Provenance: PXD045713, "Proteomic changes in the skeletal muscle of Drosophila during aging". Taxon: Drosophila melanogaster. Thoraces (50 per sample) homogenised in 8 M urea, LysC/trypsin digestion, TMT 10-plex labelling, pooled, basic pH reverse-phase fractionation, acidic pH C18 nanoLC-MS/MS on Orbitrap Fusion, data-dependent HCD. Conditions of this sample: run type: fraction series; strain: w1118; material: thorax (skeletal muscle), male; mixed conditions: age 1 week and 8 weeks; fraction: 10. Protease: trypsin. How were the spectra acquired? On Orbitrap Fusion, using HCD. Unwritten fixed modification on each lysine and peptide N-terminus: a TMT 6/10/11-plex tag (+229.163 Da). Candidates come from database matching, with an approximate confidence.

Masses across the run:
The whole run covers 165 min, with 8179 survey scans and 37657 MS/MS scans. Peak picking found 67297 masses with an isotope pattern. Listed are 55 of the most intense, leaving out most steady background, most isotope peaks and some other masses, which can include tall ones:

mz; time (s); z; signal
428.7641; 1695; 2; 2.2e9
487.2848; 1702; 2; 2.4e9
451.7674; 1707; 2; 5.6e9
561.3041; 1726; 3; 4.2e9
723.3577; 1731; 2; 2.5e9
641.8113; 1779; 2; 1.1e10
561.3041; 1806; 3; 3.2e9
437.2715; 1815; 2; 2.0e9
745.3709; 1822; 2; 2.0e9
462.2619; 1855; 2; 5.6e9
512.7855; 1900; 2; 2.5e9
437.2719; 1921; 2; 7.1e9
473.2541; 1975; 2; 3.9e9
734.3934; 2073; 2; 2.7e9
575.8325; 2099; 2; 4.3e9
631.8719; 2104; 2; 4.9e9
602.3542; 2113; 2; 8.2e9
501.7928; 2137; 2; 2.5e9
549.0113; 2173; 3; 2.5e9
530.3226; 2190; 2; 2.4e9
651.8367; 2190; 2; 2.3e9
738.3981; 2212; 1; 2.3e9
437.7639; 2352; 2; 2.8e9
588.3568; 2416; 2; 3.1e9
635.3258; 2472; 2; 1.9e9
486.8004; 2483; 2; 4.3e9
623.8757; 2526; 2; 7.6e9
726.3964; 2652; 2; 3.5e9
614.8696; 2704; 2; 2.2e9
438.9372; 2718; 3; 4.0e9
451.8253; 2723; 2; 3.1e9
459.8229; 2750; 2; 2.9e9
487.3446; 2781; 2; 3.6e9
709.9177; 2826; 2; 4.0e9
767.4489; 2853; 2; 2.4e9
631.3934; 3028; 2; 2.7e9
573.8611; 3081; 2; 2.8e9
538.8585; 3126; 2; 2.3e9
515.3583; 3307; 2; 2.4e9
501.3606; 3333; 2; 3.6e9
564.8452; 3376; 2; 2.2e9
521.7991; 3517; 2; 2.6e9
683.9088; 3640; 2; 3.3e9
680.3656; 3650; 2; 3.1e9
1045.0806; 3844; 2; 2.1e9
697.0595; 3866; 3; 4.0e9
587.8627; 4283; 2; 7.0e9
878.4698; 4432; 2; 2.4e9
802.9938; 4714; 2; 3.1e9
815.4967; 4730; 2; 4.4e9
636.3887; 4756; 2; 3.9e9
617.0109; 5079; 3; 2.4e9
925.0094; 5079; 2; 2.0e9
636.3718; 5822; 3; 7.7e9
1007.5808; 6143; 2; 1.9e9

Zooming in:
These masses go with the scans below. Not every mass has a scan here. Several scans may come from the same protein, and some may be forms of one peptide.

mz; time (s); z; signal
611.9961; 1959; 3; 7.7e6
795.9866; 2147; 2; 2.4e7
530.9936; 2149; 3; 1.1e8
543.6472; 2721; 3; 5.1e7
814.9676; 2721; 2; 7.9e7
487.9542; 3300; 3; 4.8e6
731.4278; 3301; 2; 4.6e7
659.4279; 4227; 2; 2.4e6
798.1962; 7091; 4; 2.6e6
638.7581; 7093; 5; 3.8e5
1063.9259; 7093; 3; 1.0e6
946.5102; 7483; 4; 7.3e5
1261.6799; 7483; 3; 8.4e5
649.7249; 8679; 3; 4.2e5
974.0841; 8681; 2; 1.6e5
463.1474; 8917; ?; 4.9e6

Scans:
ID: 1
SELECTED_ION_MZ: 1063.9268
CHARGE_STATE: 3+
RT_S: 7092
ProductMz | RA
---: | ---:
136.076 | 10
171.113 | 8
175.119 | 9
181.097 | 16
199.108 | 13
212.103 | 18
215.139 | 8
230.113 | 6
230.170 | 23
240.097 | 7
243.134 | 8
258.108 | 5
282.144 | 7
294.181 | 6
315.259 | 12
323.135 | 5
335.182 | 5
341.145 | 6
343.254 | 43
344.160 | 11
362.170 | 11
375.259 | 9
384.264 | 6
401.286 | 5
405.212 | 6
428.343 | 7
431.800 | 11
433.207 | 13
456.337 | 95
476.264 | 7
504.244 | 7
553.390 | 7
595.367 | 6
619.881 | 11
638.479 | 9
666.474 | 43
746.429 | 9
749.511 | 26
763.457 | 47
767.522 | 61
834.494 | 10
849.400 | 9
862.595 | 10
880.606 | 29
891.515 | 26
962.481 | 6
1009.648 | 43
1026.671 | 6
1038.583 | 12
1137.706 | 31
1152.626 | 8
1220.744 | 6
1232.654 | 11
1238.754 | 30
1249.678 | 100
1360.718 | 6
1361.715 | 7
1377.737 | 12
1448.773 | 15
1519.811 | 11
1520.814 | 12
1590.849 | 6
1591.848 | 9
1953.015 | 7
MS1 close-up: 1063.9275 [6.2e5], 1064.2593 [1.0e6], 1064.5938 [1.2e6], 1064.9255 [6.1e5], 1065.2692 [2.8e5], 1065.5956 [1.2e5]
Putative peptide: IIPITLEQTPTYAAAQPNFGAPAGHIIR
ID confidence: secure, 99%
Runners-up: none found
Source protein: Uncharacterized protein, isoform G (Dmel\CG44085, A8DYZ9)
Ion assignments: 136.08 (imm. Y) | 171.11 (int TP-CO) | 175.12 (y(1)) | 181.10 (int TP-H2O) | 199.11 (int TP) | 212.10 (int PN) | 215.14 (int IT) | 230.11 (int QT) | 230.17 (whole tag) | 240.10 (int EQ-H2O) | 243.13 (int LE) | 258.11 (int EQ) | 315.26 (a(1)) | 343.25 (b(1)) | 344.16 (int PTY-H2O) | 362.17 (int PTY) | 384.26 (y(3)-NH3) | 401.29 (y(3)) | 428.34 (a(2)) | 433.21 (int PTYA) | 456.34 (b(2)) | 476.26 (int PAGHI) | 504.24 (int PTYAA) | 553.39 (b(3)) | 595.37 (y(5)) | 638.48 (a(4)) | 666.47 (b(4)) | 746.43 (y(7)-NH3) | 749.51 (b(5)-H2O) | 763.46 (y(7)) | 767.52 (b(5)) | 834.49 (y(8)) | 862.60 (b(6)-H2O) | 880.61 (b(6)) | 891.52 (y(9)) | 1009.65 (b(7)) | 1038.58 (y(10)) | 1137.71 (b(8)) | 1152.63 (y(11)) | 1220.74 (b(9)-H2O) | 1232.65 (y(12)-NH3) | 1238.75 (b(9)) | 1249.68 (y(12)) | 1360.72 (y(13)-NH3) | 1361.72 (y(13)-NH3 iso1) | 1377.74 (y(13)) | 1448.77 (y(14)) | 1519.81 (y(15)) | 1520.81 (y(15) iso1) | 1590.85 (y(16)) | 1591.85 (y(16) iso1)

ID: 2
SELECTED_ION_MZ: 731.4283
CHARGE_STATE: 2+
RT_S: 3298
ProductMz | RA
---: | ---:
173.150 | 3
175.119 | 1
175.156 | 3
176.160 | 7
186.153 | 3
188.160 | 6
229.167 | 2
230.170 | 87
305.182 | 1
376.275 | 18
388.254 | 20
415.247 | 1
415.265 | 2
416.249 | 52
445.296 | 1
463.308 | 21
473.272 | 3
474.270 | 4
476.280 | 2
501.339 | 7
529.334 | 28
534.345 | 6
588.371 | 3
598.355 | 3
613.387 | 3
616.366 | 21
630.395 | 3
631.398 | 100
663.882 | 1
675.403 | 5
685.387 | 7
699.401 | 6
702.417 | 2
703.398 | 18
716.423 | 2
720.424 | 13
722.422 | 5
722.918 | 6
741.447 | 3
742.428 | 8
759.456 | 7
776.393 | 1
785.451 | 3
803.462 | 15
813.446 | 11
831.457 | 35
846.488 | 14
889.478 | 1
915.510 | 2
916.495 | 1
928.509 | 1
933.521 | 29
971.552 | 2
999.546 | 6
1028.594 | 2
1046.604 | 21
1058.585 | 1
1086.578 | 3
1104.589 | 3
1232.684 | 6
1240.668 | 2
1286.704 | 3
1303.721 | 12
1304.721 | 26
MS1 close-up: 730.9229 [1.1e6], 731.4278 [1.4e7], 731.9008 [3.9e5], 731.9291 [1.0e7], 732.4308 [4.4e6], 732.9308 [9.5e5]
Putative peptide: WLSSQPASK
ID confidence: secure, 99%
Runners-up: none found
Source protein: Uncharacterized protein, isoform G (Dmel\CG44085, A8DYZ9)
Ion assignments: 230.17 (whole tag) | 376.28 (y(1)) | 388.25 (a(1)) | 416.25 (b(1)) | 445.30 (y(2)-H2O) | 463.31 (y(2)) | 501.34 (a(2)) | 529.33 (b(2)) | 534.35 (y(3)) | 588.37 (a(3)) | 598.36 (b(3)-H2O) | 613.39 (y(4)-H2O) | 616.37 (b(3)) | 631.40 (y(4)) | 675.40 (a(4)) | 685.39 (b(4)-H2O) | 703.40 (b(4)) | 722.42 (p-H2O(2+)) | 722.92 (p-NH3(2+)) | 741.45 (y(5)-H2O) | 742.43 (y(5)-NH3) | 759.46 (y(5)) | 803.46 (a(5)) | 813.45 (b(5)-H2O) | 831.46 (b(5)) | 846.49 (y(6)) | 915.51 (y(7)-H2O) | 916.50 (y(7)-NH3) | 928.51 (b(6)) | 933.52 (y(7)) | 971.55 (a(7)) | 999.55 (b(7)) | 1028.59 (y(8)-H2O) | 1046.60 (y(8)) | 1058.59 (a(8)) | 1086.58 (b(8))

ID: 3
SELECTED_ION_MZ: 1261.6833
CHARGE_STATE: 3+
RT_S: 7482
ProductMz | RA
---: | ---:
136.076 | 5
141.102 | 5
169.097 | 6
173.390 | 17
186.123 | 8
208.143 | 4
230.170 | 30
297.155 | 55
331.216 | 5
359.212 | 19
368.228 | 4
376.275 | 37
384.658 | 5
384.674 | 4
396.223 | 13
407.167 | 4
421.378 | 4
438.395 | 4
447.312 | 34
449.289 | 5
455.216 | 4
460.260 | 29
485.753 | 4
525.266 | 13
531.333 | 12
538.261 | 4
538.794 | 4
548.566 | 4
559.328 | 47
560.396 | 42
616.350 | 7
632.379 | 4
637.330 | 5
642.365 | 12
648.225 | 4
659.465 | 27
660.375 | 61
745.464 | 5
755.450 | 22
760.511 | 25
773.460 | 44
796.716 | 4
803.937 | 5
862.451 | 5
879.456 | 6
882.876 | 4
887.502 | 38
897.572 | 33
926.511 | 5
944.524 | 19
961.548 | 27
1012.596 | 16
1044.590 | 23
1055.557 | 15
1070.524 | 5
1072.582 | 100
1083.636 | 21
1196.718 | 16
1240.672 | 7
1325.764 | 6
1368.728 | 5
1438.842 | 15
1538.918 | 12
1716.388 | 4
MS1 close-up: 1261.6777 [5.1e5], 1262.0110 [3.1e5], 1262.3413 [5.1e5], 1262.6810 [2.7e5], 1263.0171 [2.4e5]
Putative peptide: ETVTINGQPAQVEYSNGDIVIELADHTVIAK
ID confidence: secure, 99%
Runners-up: none found
Source protein: RH52661p (Bbd, Q8IGD1)
Ion assignments: 136.08 (imm. Y) | 141.10 (int PA-CO) | 169.10 (int PA) | 230.17 (whole tag) | 297.16 (int QPA) | 331.22 (a(1)) | 359.21 (b(1)) | 376.28 (y(1)) | 396.22 (int PAQV) | 447.31 (y(2)) | 449.29 (y(6)(2+)) | 460.26 (b(2)) | 525.27 (int PAQVE) | 531.33 (a(3)) | 559.33 (b(3)) | 560.40 (y(3)) | 632.38 (a(4)) | 642.37 (b(4)-H2O) | 659.47 (y(4)) | 660.38 (b(4)) | 745.46 (a(5)) | 755.45 (b(5)-H2O) | 760.51 (y(5)) | 773.46 (b(5)) | 887.50 (b(6)) | 897.57 (y(6)) | 926.51 (b(7)-H2O) | 944.52 (b(7)) | 1012.60 (y(7)) | 1044.59 (a(8)) | 1055.56 (b(8)-NH3) | 1072.58 (b(8)) | 1083.64 (y(8)) | 1196.72 (y(9)) | 1240.67 (b(10)) | 1325.76 (y(10)) | 1368.73 (b(11)) | 1438.84 (y(11))

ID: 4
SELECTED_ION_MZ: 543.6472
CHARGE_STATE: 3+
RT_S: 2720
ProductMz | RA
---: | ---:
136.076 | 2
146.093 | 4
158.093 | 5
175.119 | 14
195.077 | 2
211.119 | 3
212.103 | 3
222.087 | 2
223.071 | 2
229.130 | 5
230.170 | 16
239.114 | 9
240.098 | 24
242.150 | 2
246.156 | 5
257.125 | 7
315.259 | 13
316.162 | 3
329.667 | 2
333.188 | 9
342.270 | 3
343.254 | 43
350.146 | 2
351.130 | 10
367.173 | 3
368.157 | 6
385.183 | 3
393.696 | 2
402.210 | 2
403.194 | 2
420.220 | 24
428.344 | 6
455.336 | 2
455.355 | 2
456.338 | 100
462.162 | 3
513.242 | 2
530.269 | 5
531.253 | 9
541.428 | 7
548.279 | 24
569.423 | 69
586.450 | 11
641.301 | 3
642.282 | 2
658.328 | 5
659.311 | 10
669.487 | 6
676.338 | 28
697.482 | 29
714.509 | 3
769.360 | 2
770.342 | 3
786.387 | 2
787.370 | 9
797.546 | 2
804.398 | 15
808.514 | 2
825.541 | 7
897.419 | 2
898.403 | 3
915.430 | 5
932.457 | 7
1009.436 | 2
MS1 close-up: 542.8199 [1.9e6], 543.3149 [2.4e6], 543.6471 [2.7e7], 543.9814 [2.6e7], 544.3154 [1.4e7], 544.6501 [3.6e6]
Putative peptide: ILLQQQQQSSAR
ID confidence: secure, 99%
Runners-up: none found
Source protein: Uncharacterized protein, isoform G (Dmel\CG44085, A8DYZ9)
Ion assignments: 158.09 (y(1)-NH3) | 175.12 (y(1)) | 229.13 (y(2)-NH3) | 230.17 (whole tag) | 242.15 (int LQ) | 246.16 (y(2)) | 257.13 (int QQ) | 315.26 (a(1)) | 316.16 (y(3)-NH3) | 329.67 (y(6)-H2O(2+)) | 333.19 (y(3)) | 343.25 (b(1)) | 385.18 (int QQQ) | 393.70 (y(7)-H2O(2+)) | 402.21 (y(4)-H2O) | 403.19 (y(4)-NH3) | 420.22 (y(4)) | 428.34 (a(2)) | 456.34 (b(2)) | 513.24 (int QQQQ) | 530.27 (y(5)-H2O) | 531.25 (y(5)-NH3) | 541.43 (a(3)) | 548.28 (y(5)) | 569.42 (b(3)) | 658.33 (y(6)-H2O) | 659.31 (y(6)-NH3) | 669.49 (a(4)) | 676.34 (y(6)) | 697.48 (b(4)) | 786.39 (y(7)-H2O) | 787.37 (y(7)-NH3) | 797.55 (a(5)) | 804.40 (y(7)) | 808.51 (b(5)-NH3) | 825.54 (b(5)) | 915.43 (y(8)-NH3) | 932.46 (y(8))

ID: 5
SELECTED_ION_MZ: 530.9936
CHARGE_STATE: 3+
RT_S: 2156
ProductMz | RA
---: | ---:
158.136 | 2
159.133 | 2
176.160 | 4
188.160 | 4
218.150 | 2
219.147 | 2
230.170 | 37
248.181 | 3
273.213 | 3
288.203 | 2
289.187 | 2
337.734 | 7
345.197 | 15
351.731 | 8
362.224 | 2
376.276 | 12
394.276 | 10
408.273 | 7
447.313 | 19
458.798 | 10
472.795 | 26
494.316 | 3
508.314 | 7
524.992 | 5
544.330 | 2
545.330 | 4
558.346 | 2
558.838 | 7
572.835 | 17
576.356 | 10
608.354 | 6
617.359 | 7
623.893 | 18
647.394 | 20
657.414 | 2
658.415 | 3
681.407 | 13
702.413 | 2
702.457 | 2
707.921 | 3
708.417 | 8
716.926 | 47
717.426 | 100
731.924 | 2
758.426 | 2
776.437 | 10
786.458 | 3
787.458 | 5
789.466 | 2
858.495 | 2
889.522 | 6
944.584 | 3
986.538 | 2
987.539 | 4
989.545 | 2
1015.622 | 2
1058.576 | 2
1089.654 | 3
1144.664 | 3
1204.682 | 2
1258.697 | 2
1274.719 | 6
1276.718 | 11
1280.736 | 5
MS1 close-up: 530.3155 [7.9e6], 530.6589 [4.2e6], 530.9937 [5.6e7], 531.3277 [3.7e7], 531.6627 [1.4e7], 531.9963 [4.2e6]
Putative peptide: DKLEAEAK
ID confidence: secure, 99%
Runners-up: none found
Source protein: RH52661p (Bbd, Q8IGD1)
Ion assignments: 230.17 (whole tag) | 345.20 (b(1)) | 351.73 (b(2)(2+)) | 376.28 (y(1)) | 408.27 (b(3)(2+)) | 447.31 (y(2)) | 472.80 (b(4)(2+)) | 508.31 (b(5)(2+)) | 524.99 (p-H2O(3+)) | 558.35 (y(3)-H2O) | 572.84 (b(6)(2+)) | 576.36 (y(3)) | 608.35 (b(7)(2+)) | 623.89 (y(7)(2+)) | 647.39 (y(4)) | 702.46 (b(2)) | 758.43 (y(5)-H2O) | 776.44 (y(5)) | 889.52 (y(6)) | 944.58 (b(4)) | 1015.62 (b(5)) | 1144.66 (b(6))

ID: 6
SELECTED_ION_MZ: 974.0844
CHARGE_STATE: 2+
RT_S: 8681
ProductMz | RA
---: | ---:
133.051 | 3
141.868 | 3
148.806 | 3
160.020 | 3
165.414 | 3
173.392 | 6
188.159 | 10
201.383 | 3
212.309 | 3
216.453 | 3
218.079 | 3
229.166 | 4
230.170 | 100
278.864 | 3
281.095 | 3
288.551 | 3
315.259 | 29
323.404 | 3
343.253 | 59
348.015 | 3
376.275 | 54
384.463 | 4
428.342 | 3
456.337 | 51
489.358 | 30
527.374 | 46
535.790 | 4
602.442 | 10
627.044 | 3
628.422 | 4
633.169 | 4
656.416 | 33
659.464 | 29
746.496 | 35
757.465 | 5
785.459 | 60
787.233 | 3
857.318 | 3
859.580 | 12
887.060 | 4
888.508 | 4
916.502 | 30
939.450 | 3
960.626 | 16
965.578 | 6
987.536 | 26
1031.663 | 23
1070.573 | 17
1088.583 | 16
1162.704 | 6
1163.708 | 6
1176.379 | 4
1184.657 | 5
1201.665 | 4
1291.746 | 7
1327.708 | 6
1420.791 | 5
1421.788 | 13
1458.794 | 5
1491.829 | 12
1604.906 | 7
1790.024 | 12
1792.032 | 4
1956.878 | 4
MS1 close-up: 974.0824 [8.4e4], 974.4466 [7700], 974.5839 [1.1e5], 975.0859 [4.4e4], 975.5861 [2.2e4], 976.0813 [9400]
Putative peptide: LLAEEMATLSGLLK
ID confidence: secure, 99%
Runners-up: none found
Source protein: LD34147p (Dmel\CG5080, Q7K3E2)
Ion assignments: 230.17 (whole tag) | 315.26 (a(1)) | 343.25 (b(1)) | 376.28 (y(1)) | 428.34 (a(2)) | 456.34 (b(2)) | 489.36 (y(2)) | 527.37 (b(3)) | 602.44 (y(3)) | 628.42 (a(4)) | 656.42 (b(4)) | 659.46 (y(4)) | 746.50 (y(5)) | 757.47 (a(5)) | 785.46 (b(5)) | 859.58 (y(6)) | 888.51 (a(6)) | 916.50 (b(6)) | 960.63 (y(7)) | 987.54 (b(7)) | 1031.66 (y(8)) | 1070.57 (b(8)-H2O) | 1088.58 (b(8)) | 1162.70 (y(9)) | 1163.71 (y(9) iso1) | 1201.67 (b(9)) | 1291.75 (y(10)) | 1327.71 (b(11)-H2O) | 1420.79 (y(11)) | 1458.79 (b(12)) | 1491.83 (y(12)) | 1604.91 (y(13))

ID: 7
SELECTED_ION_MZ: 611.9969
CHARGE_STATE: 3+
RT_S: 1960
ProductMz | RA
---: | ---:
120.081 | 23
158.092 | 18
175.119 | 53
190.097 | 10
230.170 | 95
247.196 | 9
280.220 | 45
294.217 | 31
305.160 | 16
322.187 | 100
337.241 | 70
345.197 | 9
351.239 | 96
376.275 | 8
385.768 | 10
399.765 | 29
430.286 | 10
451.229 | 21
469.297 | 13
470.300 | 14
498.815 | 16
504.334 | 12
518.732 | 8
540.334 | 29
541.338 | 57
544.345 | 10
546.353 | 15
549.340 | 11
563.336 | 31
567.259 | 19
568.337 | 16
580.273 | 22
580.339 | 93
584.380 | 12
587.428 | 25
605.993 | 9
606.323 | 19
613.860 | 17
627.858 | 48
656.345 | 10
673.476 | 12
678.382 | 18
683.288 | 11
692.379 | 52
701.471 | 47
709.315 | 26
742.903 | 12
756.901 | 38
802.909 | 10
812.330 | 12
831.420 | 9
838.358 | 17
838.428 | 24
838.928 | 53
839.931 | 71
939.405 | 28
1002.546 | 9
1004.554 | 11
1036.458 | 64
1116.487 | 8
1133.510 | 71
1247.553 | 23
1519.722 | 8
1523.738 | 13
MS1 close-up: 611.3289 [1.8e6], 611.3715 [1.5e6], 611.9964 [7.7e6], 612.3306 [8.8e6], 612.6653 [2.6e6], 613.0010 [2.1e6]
Putative peptide: KNPPTEEEEFR
ID confidence: secure, 99%
Runners-up: none found
Source protein: Isoform O of High affinity cAMP-specific and IBMX-insensitive 3',5'-cyclic phosphodiesterase 8 (Pde8, Q6NNF2-5)
Ion assignments: 120.08 (imm. F) | 158.09 (y(1)-NH3) | 175.12 (y(1)) | 230.17 (whole tag) | 294.22 (b(1)(2+)) | 305.16 (y(2)-NH3) | 322.19 (y(2)) | 351.24 (b(2)(2+)) | 399.77 (b(3)(2+)) | 451.23 (y(3)) | 498.82 (b(5)(2+)) | 518.73 (y(8)(2+)) | 563.34 (b(6)(2+)) | 567.26 (y(9)(2+)) | 580.27 (y(4)) | 587.43 (b(1)) | 605.99 (p-H2O(3+)) | 606.32 (p-NH3(3+)) | 627.86 (b(7)(2+)) | 673.48 (a(2)) | 683.29 (int PPTEEE) | 692.38 (b(8)(2+)) | 701.47 (b(2)) | 709.32 (y(5)) | 756.90 (b(9)(2+)) | 838.36 (y(6)) | 939.41 (y(7)) | 1036.46 (y(8)) | 1116.49 (y(9)-NH3) | 1133.51 (y(9)) | 1247.55 (y(10))

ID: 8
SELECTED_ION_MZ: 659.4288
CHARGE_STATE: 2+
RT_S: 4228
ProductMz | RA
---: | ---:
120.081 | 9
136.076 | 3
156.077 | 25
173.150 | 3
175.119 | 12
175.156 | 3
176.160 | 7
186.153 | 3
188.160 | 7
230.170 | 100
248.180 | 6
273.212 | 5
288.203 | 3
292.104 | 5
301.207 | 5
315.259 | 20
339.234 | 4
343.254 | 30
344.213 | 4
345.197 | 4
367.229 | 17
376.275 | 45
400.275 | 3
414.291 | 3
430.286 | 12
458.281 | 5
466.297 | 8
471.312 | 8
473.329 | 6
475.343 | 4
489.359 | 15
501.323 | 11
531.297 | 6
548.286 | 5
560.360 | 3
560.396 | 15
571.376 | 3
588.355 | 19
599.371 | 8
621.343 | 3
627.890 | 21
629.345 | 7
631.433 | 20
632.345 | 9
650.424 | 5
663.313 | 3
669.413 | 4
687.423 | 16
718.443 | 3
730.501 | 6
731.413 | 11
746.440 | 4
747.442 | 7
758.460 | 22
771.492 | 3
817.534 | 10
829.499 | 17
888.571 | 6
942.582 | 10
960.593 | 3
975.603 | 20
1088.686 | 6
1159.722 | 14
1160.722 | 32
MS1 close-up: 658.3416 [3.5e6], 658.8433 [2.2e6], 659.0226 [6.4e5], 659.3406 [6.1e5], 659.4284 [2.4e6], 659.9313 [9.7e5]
Putative peptide: LSASVAALK
ID confidence: secure, 99%
Runners-up: none found
Source protein: LD34147p (Dmel\CG5080, Q7K3E2)
Ion assignments: 230.17 (whole tag) | 315.26 (a(1)) | 343.25 (b(1)) | 376.28 (y(1)) | 430.29 (b(2)) | 473.33 (a(3)) | 489.36 (y(2)) | 501.32 (b(3)) | 560.36 (a(4)) | 560.40 (y(3)) | 588.36 (b(4)) | 631.43 (y(4)) | 650.42 (p-H2O(2+)) | 669.41 (b(5)-H2O) | 687.42 (b(5)) | 730.50 (y(5)) | 758.46 (b(6)) | 817.53 (y(6)) | 829.50 (b(7)) | 888.57 (y(7)) | 942.58 (b(8)) | 975.60 (y(8))

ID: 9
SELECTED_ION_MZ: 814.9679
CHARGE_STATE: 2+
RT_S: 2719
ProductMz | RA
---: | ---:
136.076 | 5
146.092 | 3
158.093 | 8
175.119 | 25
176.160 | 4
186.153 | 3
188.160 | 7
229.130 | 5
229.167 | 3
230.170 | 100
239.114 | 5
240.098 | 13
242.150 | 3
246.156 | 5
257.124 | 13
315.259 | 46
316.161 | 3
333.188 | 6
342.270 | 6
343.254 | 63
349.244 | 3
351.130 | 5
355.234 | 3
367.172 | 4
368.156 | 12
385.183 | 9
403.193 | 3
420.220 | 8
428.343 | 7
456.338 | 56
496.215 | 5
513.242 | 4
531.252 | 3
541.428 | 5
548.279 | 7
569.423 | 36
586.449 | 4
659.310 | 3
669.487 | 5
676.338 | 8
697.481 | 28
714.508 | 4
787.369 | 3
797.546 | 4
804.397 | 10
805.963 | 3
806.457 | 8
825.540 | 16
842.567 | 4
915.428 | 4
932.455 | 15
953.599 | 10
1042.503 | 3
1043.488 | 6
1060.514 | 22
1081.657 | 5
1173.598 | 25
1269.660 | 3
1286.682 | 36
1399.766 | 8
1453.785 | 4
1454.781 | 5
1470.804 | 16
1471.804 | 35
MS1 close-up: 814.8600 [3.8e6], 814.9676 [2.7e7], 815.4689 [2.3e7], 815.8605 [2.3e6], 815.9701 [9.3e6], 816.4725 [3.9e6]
The same neutral mass as scan 4, at another charge and at about the same time. Recurring here: that scan's y(1), y(2), y(3), y(4), y(5), y(6), y(7) and y(8).
Putative peptide: ILLQQQQQSSAR
ID confidence: secure, 99%
Runners-up: none found
Source protein: Uncharacterized protein, isoform G (Dmel\CG44085, A8DYZ9)
Ion assignments: 158.09 (y(1)-NH3) | 175.12 (y(1)) | 229.13 (y(2)-NH3) | 230.17 (whole tag) | 242.15 (int LQ) | 246.16 (y(2)) | 257.12 (int QQ) | 315.26 (a(1)) | 316.16 (y(3)-NH3) | 333.19 (y(3)) | 343.25 (b(1)) | 355.23 (int LLQ) | 385.18 (int QQQ) | 403.19 (y(4)-NH3) | 420.22 (y(4)) | 428.34 (a(2)) | 456.34 (b(2)) | 513.24 (int QQQQ) | 531.25 (y(5)-NH3) | 541.43 (a(3)) | 548.28 (y(5)) | 569.42 (b(3)) | 659.31 (y(6)-NH3) | 669.49 (a(4)) | 676.34 (y(6)) | 697.48 (b(4)) | 787.37 (y(7)-NH3) | 797.55 (a(5)) | 804.40 (y(7)) | 805.96 (p-H2O(2+)) | 806.46 (p-NH3(2+)) | 825.54 (b(5)) | 915.43 (y(8)-NH3) | 932.46 (y(8)) | 953.60 (b(6)) | 1042.50 (y(9)-H2O) | 1043.49 (y(9)-NH3) | 1060.51 (y(9)) | 1081.66 (b(7)) | 1173.60 (y(10)) | 1269.66 (y(11)-NH3) | 1286.68 (y(11))

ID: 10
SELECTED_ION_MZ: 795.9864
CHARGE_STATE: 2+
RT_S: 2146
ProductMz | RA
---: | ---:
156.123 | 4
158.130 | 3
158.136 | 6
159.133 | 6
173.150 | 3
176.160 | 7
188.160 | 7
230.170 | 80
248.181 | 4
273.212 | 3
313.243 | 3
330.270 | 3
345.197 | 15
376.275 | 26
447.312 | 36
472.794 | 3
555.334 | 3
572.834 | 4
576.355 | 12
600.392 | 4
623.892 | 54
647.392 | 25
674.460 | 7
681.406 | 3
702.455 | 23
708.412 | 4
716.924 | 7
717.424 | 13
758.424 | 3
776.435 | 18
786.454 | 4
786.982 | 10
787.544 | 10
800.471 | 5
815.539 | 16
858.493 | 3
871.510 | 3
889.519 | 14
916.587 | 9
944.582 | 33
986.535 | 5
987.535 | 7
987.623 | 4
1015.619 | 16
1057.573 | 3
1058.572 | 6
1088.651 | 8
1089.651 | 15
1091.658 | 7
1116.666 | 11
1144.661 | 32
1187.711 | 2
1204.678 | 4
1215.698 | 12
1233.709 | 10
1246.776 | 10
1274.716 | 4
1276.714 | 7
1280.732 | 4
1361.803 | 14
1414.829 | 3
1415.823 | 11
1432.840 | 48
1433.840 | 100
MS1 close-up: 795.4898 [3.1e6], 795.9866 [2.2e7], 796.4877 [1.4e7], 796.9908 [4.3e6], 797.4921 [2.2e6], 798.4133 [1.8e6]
The same neutral mass as scan 5, at another charge and at about the same time. The peaks in common include that scan's b(6)(2+), y(1), y(2), y(3), y(4), y(5), y(6) and y(7)(2+).
Putative peptide: DKLEAEAK
ID confidence: secure, 99%
Runners-up: none found
Source protein: RH52661p (Bbd, Q8IGD1)
Ion assignments: 230.17 (whole tag) | 345.20 (b(1)) | 376.28 (y(1)) | 447.31 (y(2)) | 472.79 (b(4)(2+)) | 572.83 (b(6)(2+)) | 576.36 (y(3)) | 600.39 (int KLE) | 623.89 (y(7)(2+)) | 647.39 (y(4)) | 674.46 (a(2)) | 702.46 (b(2)) | 758.42 (y(5)-H2O) | 776.44 (y(5)) | 786.98 (p-H2O(2+)) | 787.54 (a(3)) | 815.54 (b(3)) | 871.51 (y(6)-H2O) | 889.52 (y(6)) | 916.59 (a(4)) | 944.58 (b(4)) | 987.62 (a(5)) | 1015.62 (b(5)) | 1116.67 (a(6)) | 1144.66 (b(6)) | 1187.71 (a(7)) | 1215.70 (b(7)) | 1246.78 (y(7))

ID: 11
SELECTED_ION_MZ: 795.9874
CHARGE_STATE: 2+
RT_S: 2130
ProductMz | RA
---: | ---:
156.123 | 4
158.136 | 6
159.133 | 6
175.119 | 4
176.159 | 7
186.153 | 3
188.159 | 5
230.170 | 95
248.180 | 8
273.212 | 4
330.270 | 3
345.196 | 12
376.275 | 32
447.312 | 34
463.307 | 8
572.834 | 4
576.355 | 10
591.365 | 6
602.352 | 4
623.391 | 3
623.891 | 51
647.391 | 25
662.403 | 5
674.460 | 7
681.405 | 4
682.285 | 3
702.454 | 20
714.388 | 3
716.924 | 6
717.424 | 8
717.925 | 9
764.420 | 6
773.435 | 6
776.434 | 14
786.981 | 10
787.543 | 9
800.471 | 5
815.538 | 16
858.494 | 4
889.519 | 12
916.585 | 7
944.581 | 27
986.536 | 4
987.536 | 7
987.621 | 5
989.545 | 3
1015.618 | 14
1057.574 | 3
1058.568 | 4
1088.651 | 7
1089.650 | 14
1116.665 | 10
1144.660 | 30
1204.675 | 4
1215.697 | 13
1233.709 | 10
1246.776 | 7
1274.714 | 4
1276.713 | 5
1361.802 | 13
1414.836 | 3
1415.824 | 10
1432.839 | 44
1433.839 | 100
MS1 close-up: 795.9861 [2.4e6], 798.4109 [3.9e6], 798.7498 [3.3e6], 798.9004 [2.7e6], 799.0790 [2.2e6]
The same neutral mass as scan 5, in a different charge state and at about the same time. The peaks in common include that scan's b(6)(2+), y(1), y(2), y(3), y(4), y(5), y(6) and y(7)(2+).
Putative peptide: DKLEAEAK
ID confidence: secure, 99%
Runners-up: none found
Source protein: RH52661p (Bbd, Q8IGD1)
Ion assignments: 230.17 (whole tag) | 345.20 (b(1)) | 376.28 (y(1)) | 447.31 (y(2)) | 572.83 (b(6)(2+)) | 576.36 (y(3)) | 623.89 (y(7)(2+)) | 647.39 (y(4)) | 674.46 (a(2)) | 702.45 (b(2)) | 776.43 (y(5)) | 786.98 (p-H2O(2+)) | 787.54 (a(3)) | 815.54 (b(3)) | 889.52 (y(6)) | 916.59 (a(4)) | 944.58 (b(4)) | 987.62 (a(5)) | 1015.62 (b(5)) | 1116.67 (a(6)) | 1144.66 (b(6)) | 1215.70 (b(7)) | 1246.78 (y(7))

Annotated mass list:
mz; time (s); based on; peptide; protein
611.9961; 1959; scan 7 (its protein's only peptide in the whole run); KNPPTEEEEFR; Pde8 (rests on one peptide)
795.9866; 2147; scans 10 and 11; DKLEAEAK; Bbd
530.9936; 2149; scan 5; DKLEAEAK; Bbd
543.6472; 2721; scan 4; ILLQQQQQSSAR; Uncharacterized protein, isoform G (A8DYZ9)
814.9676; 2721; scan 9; ILLQQQQQSSAR; Uncharacterized protein, isoform G (A8DYZ9)
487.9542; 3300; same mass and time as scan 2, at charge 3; WLSSQPASK; Uncharacterized protein, isoform G (A8DYZ9)
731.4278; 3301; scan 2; WLSSQPASK; Uncharacterized protein, isoform G (A8DYZ9)
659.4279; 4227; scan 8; LSASVAALK; LD34147p (Q7K3E2)
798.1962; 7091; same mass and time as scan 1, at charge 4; IIPITLEQTPTYAAAQPNFGAPAGHIIR; Uncharacterized protein, isoform G (A8DYZ9)
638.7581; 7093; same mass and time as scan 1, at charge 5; IIPITLEQTPTYAAAQPNFGAPAGHIIR; Uncharacterized protein, isoform G (A8DYZ9)
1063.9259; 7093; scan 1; IIPITLEQTPTYAAAQPNFGAPAGHIIR; Uncharacterized protein, isoform G (A8DYZ9)
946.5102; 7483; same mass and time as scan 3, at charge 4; ETVTINGQPAQVEYSNGDIVIELADHTVIAK; Bbd
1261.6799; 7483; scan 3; ETVTINGQPAQVEYSNGDIVIELADHTVIAK; Bbd
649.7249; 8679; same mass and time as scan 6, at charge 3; LLAEEMATLSGLLK; LD34147p (Q7K3E2)
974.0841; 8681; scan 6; LLAEEMATLSGLLK; LD34147p (Q7K3E2)
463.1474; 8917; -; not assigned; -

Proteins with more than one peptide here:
- Scans 1, 2, 4 and 9: 3 peptides of Uncharacterized protein, isoform G (Dmel\CG44085, A8DYZ9). These scans cover residues 523-534, 554-562 and 670-697 of its 942 residues.
- Scans 3, 5, 10 and 11: 2 peptides of RH52661p (Bbd, Q8IGD1). These scans cover residues 162-192 and 209-216 of its 250 residues.
- Scans 6 and 8: 2 peptides of LD34147p (Dmel\CG5080, Q7K3E2). These scans cover residues 176-184 and 382-395 of its 554 residues.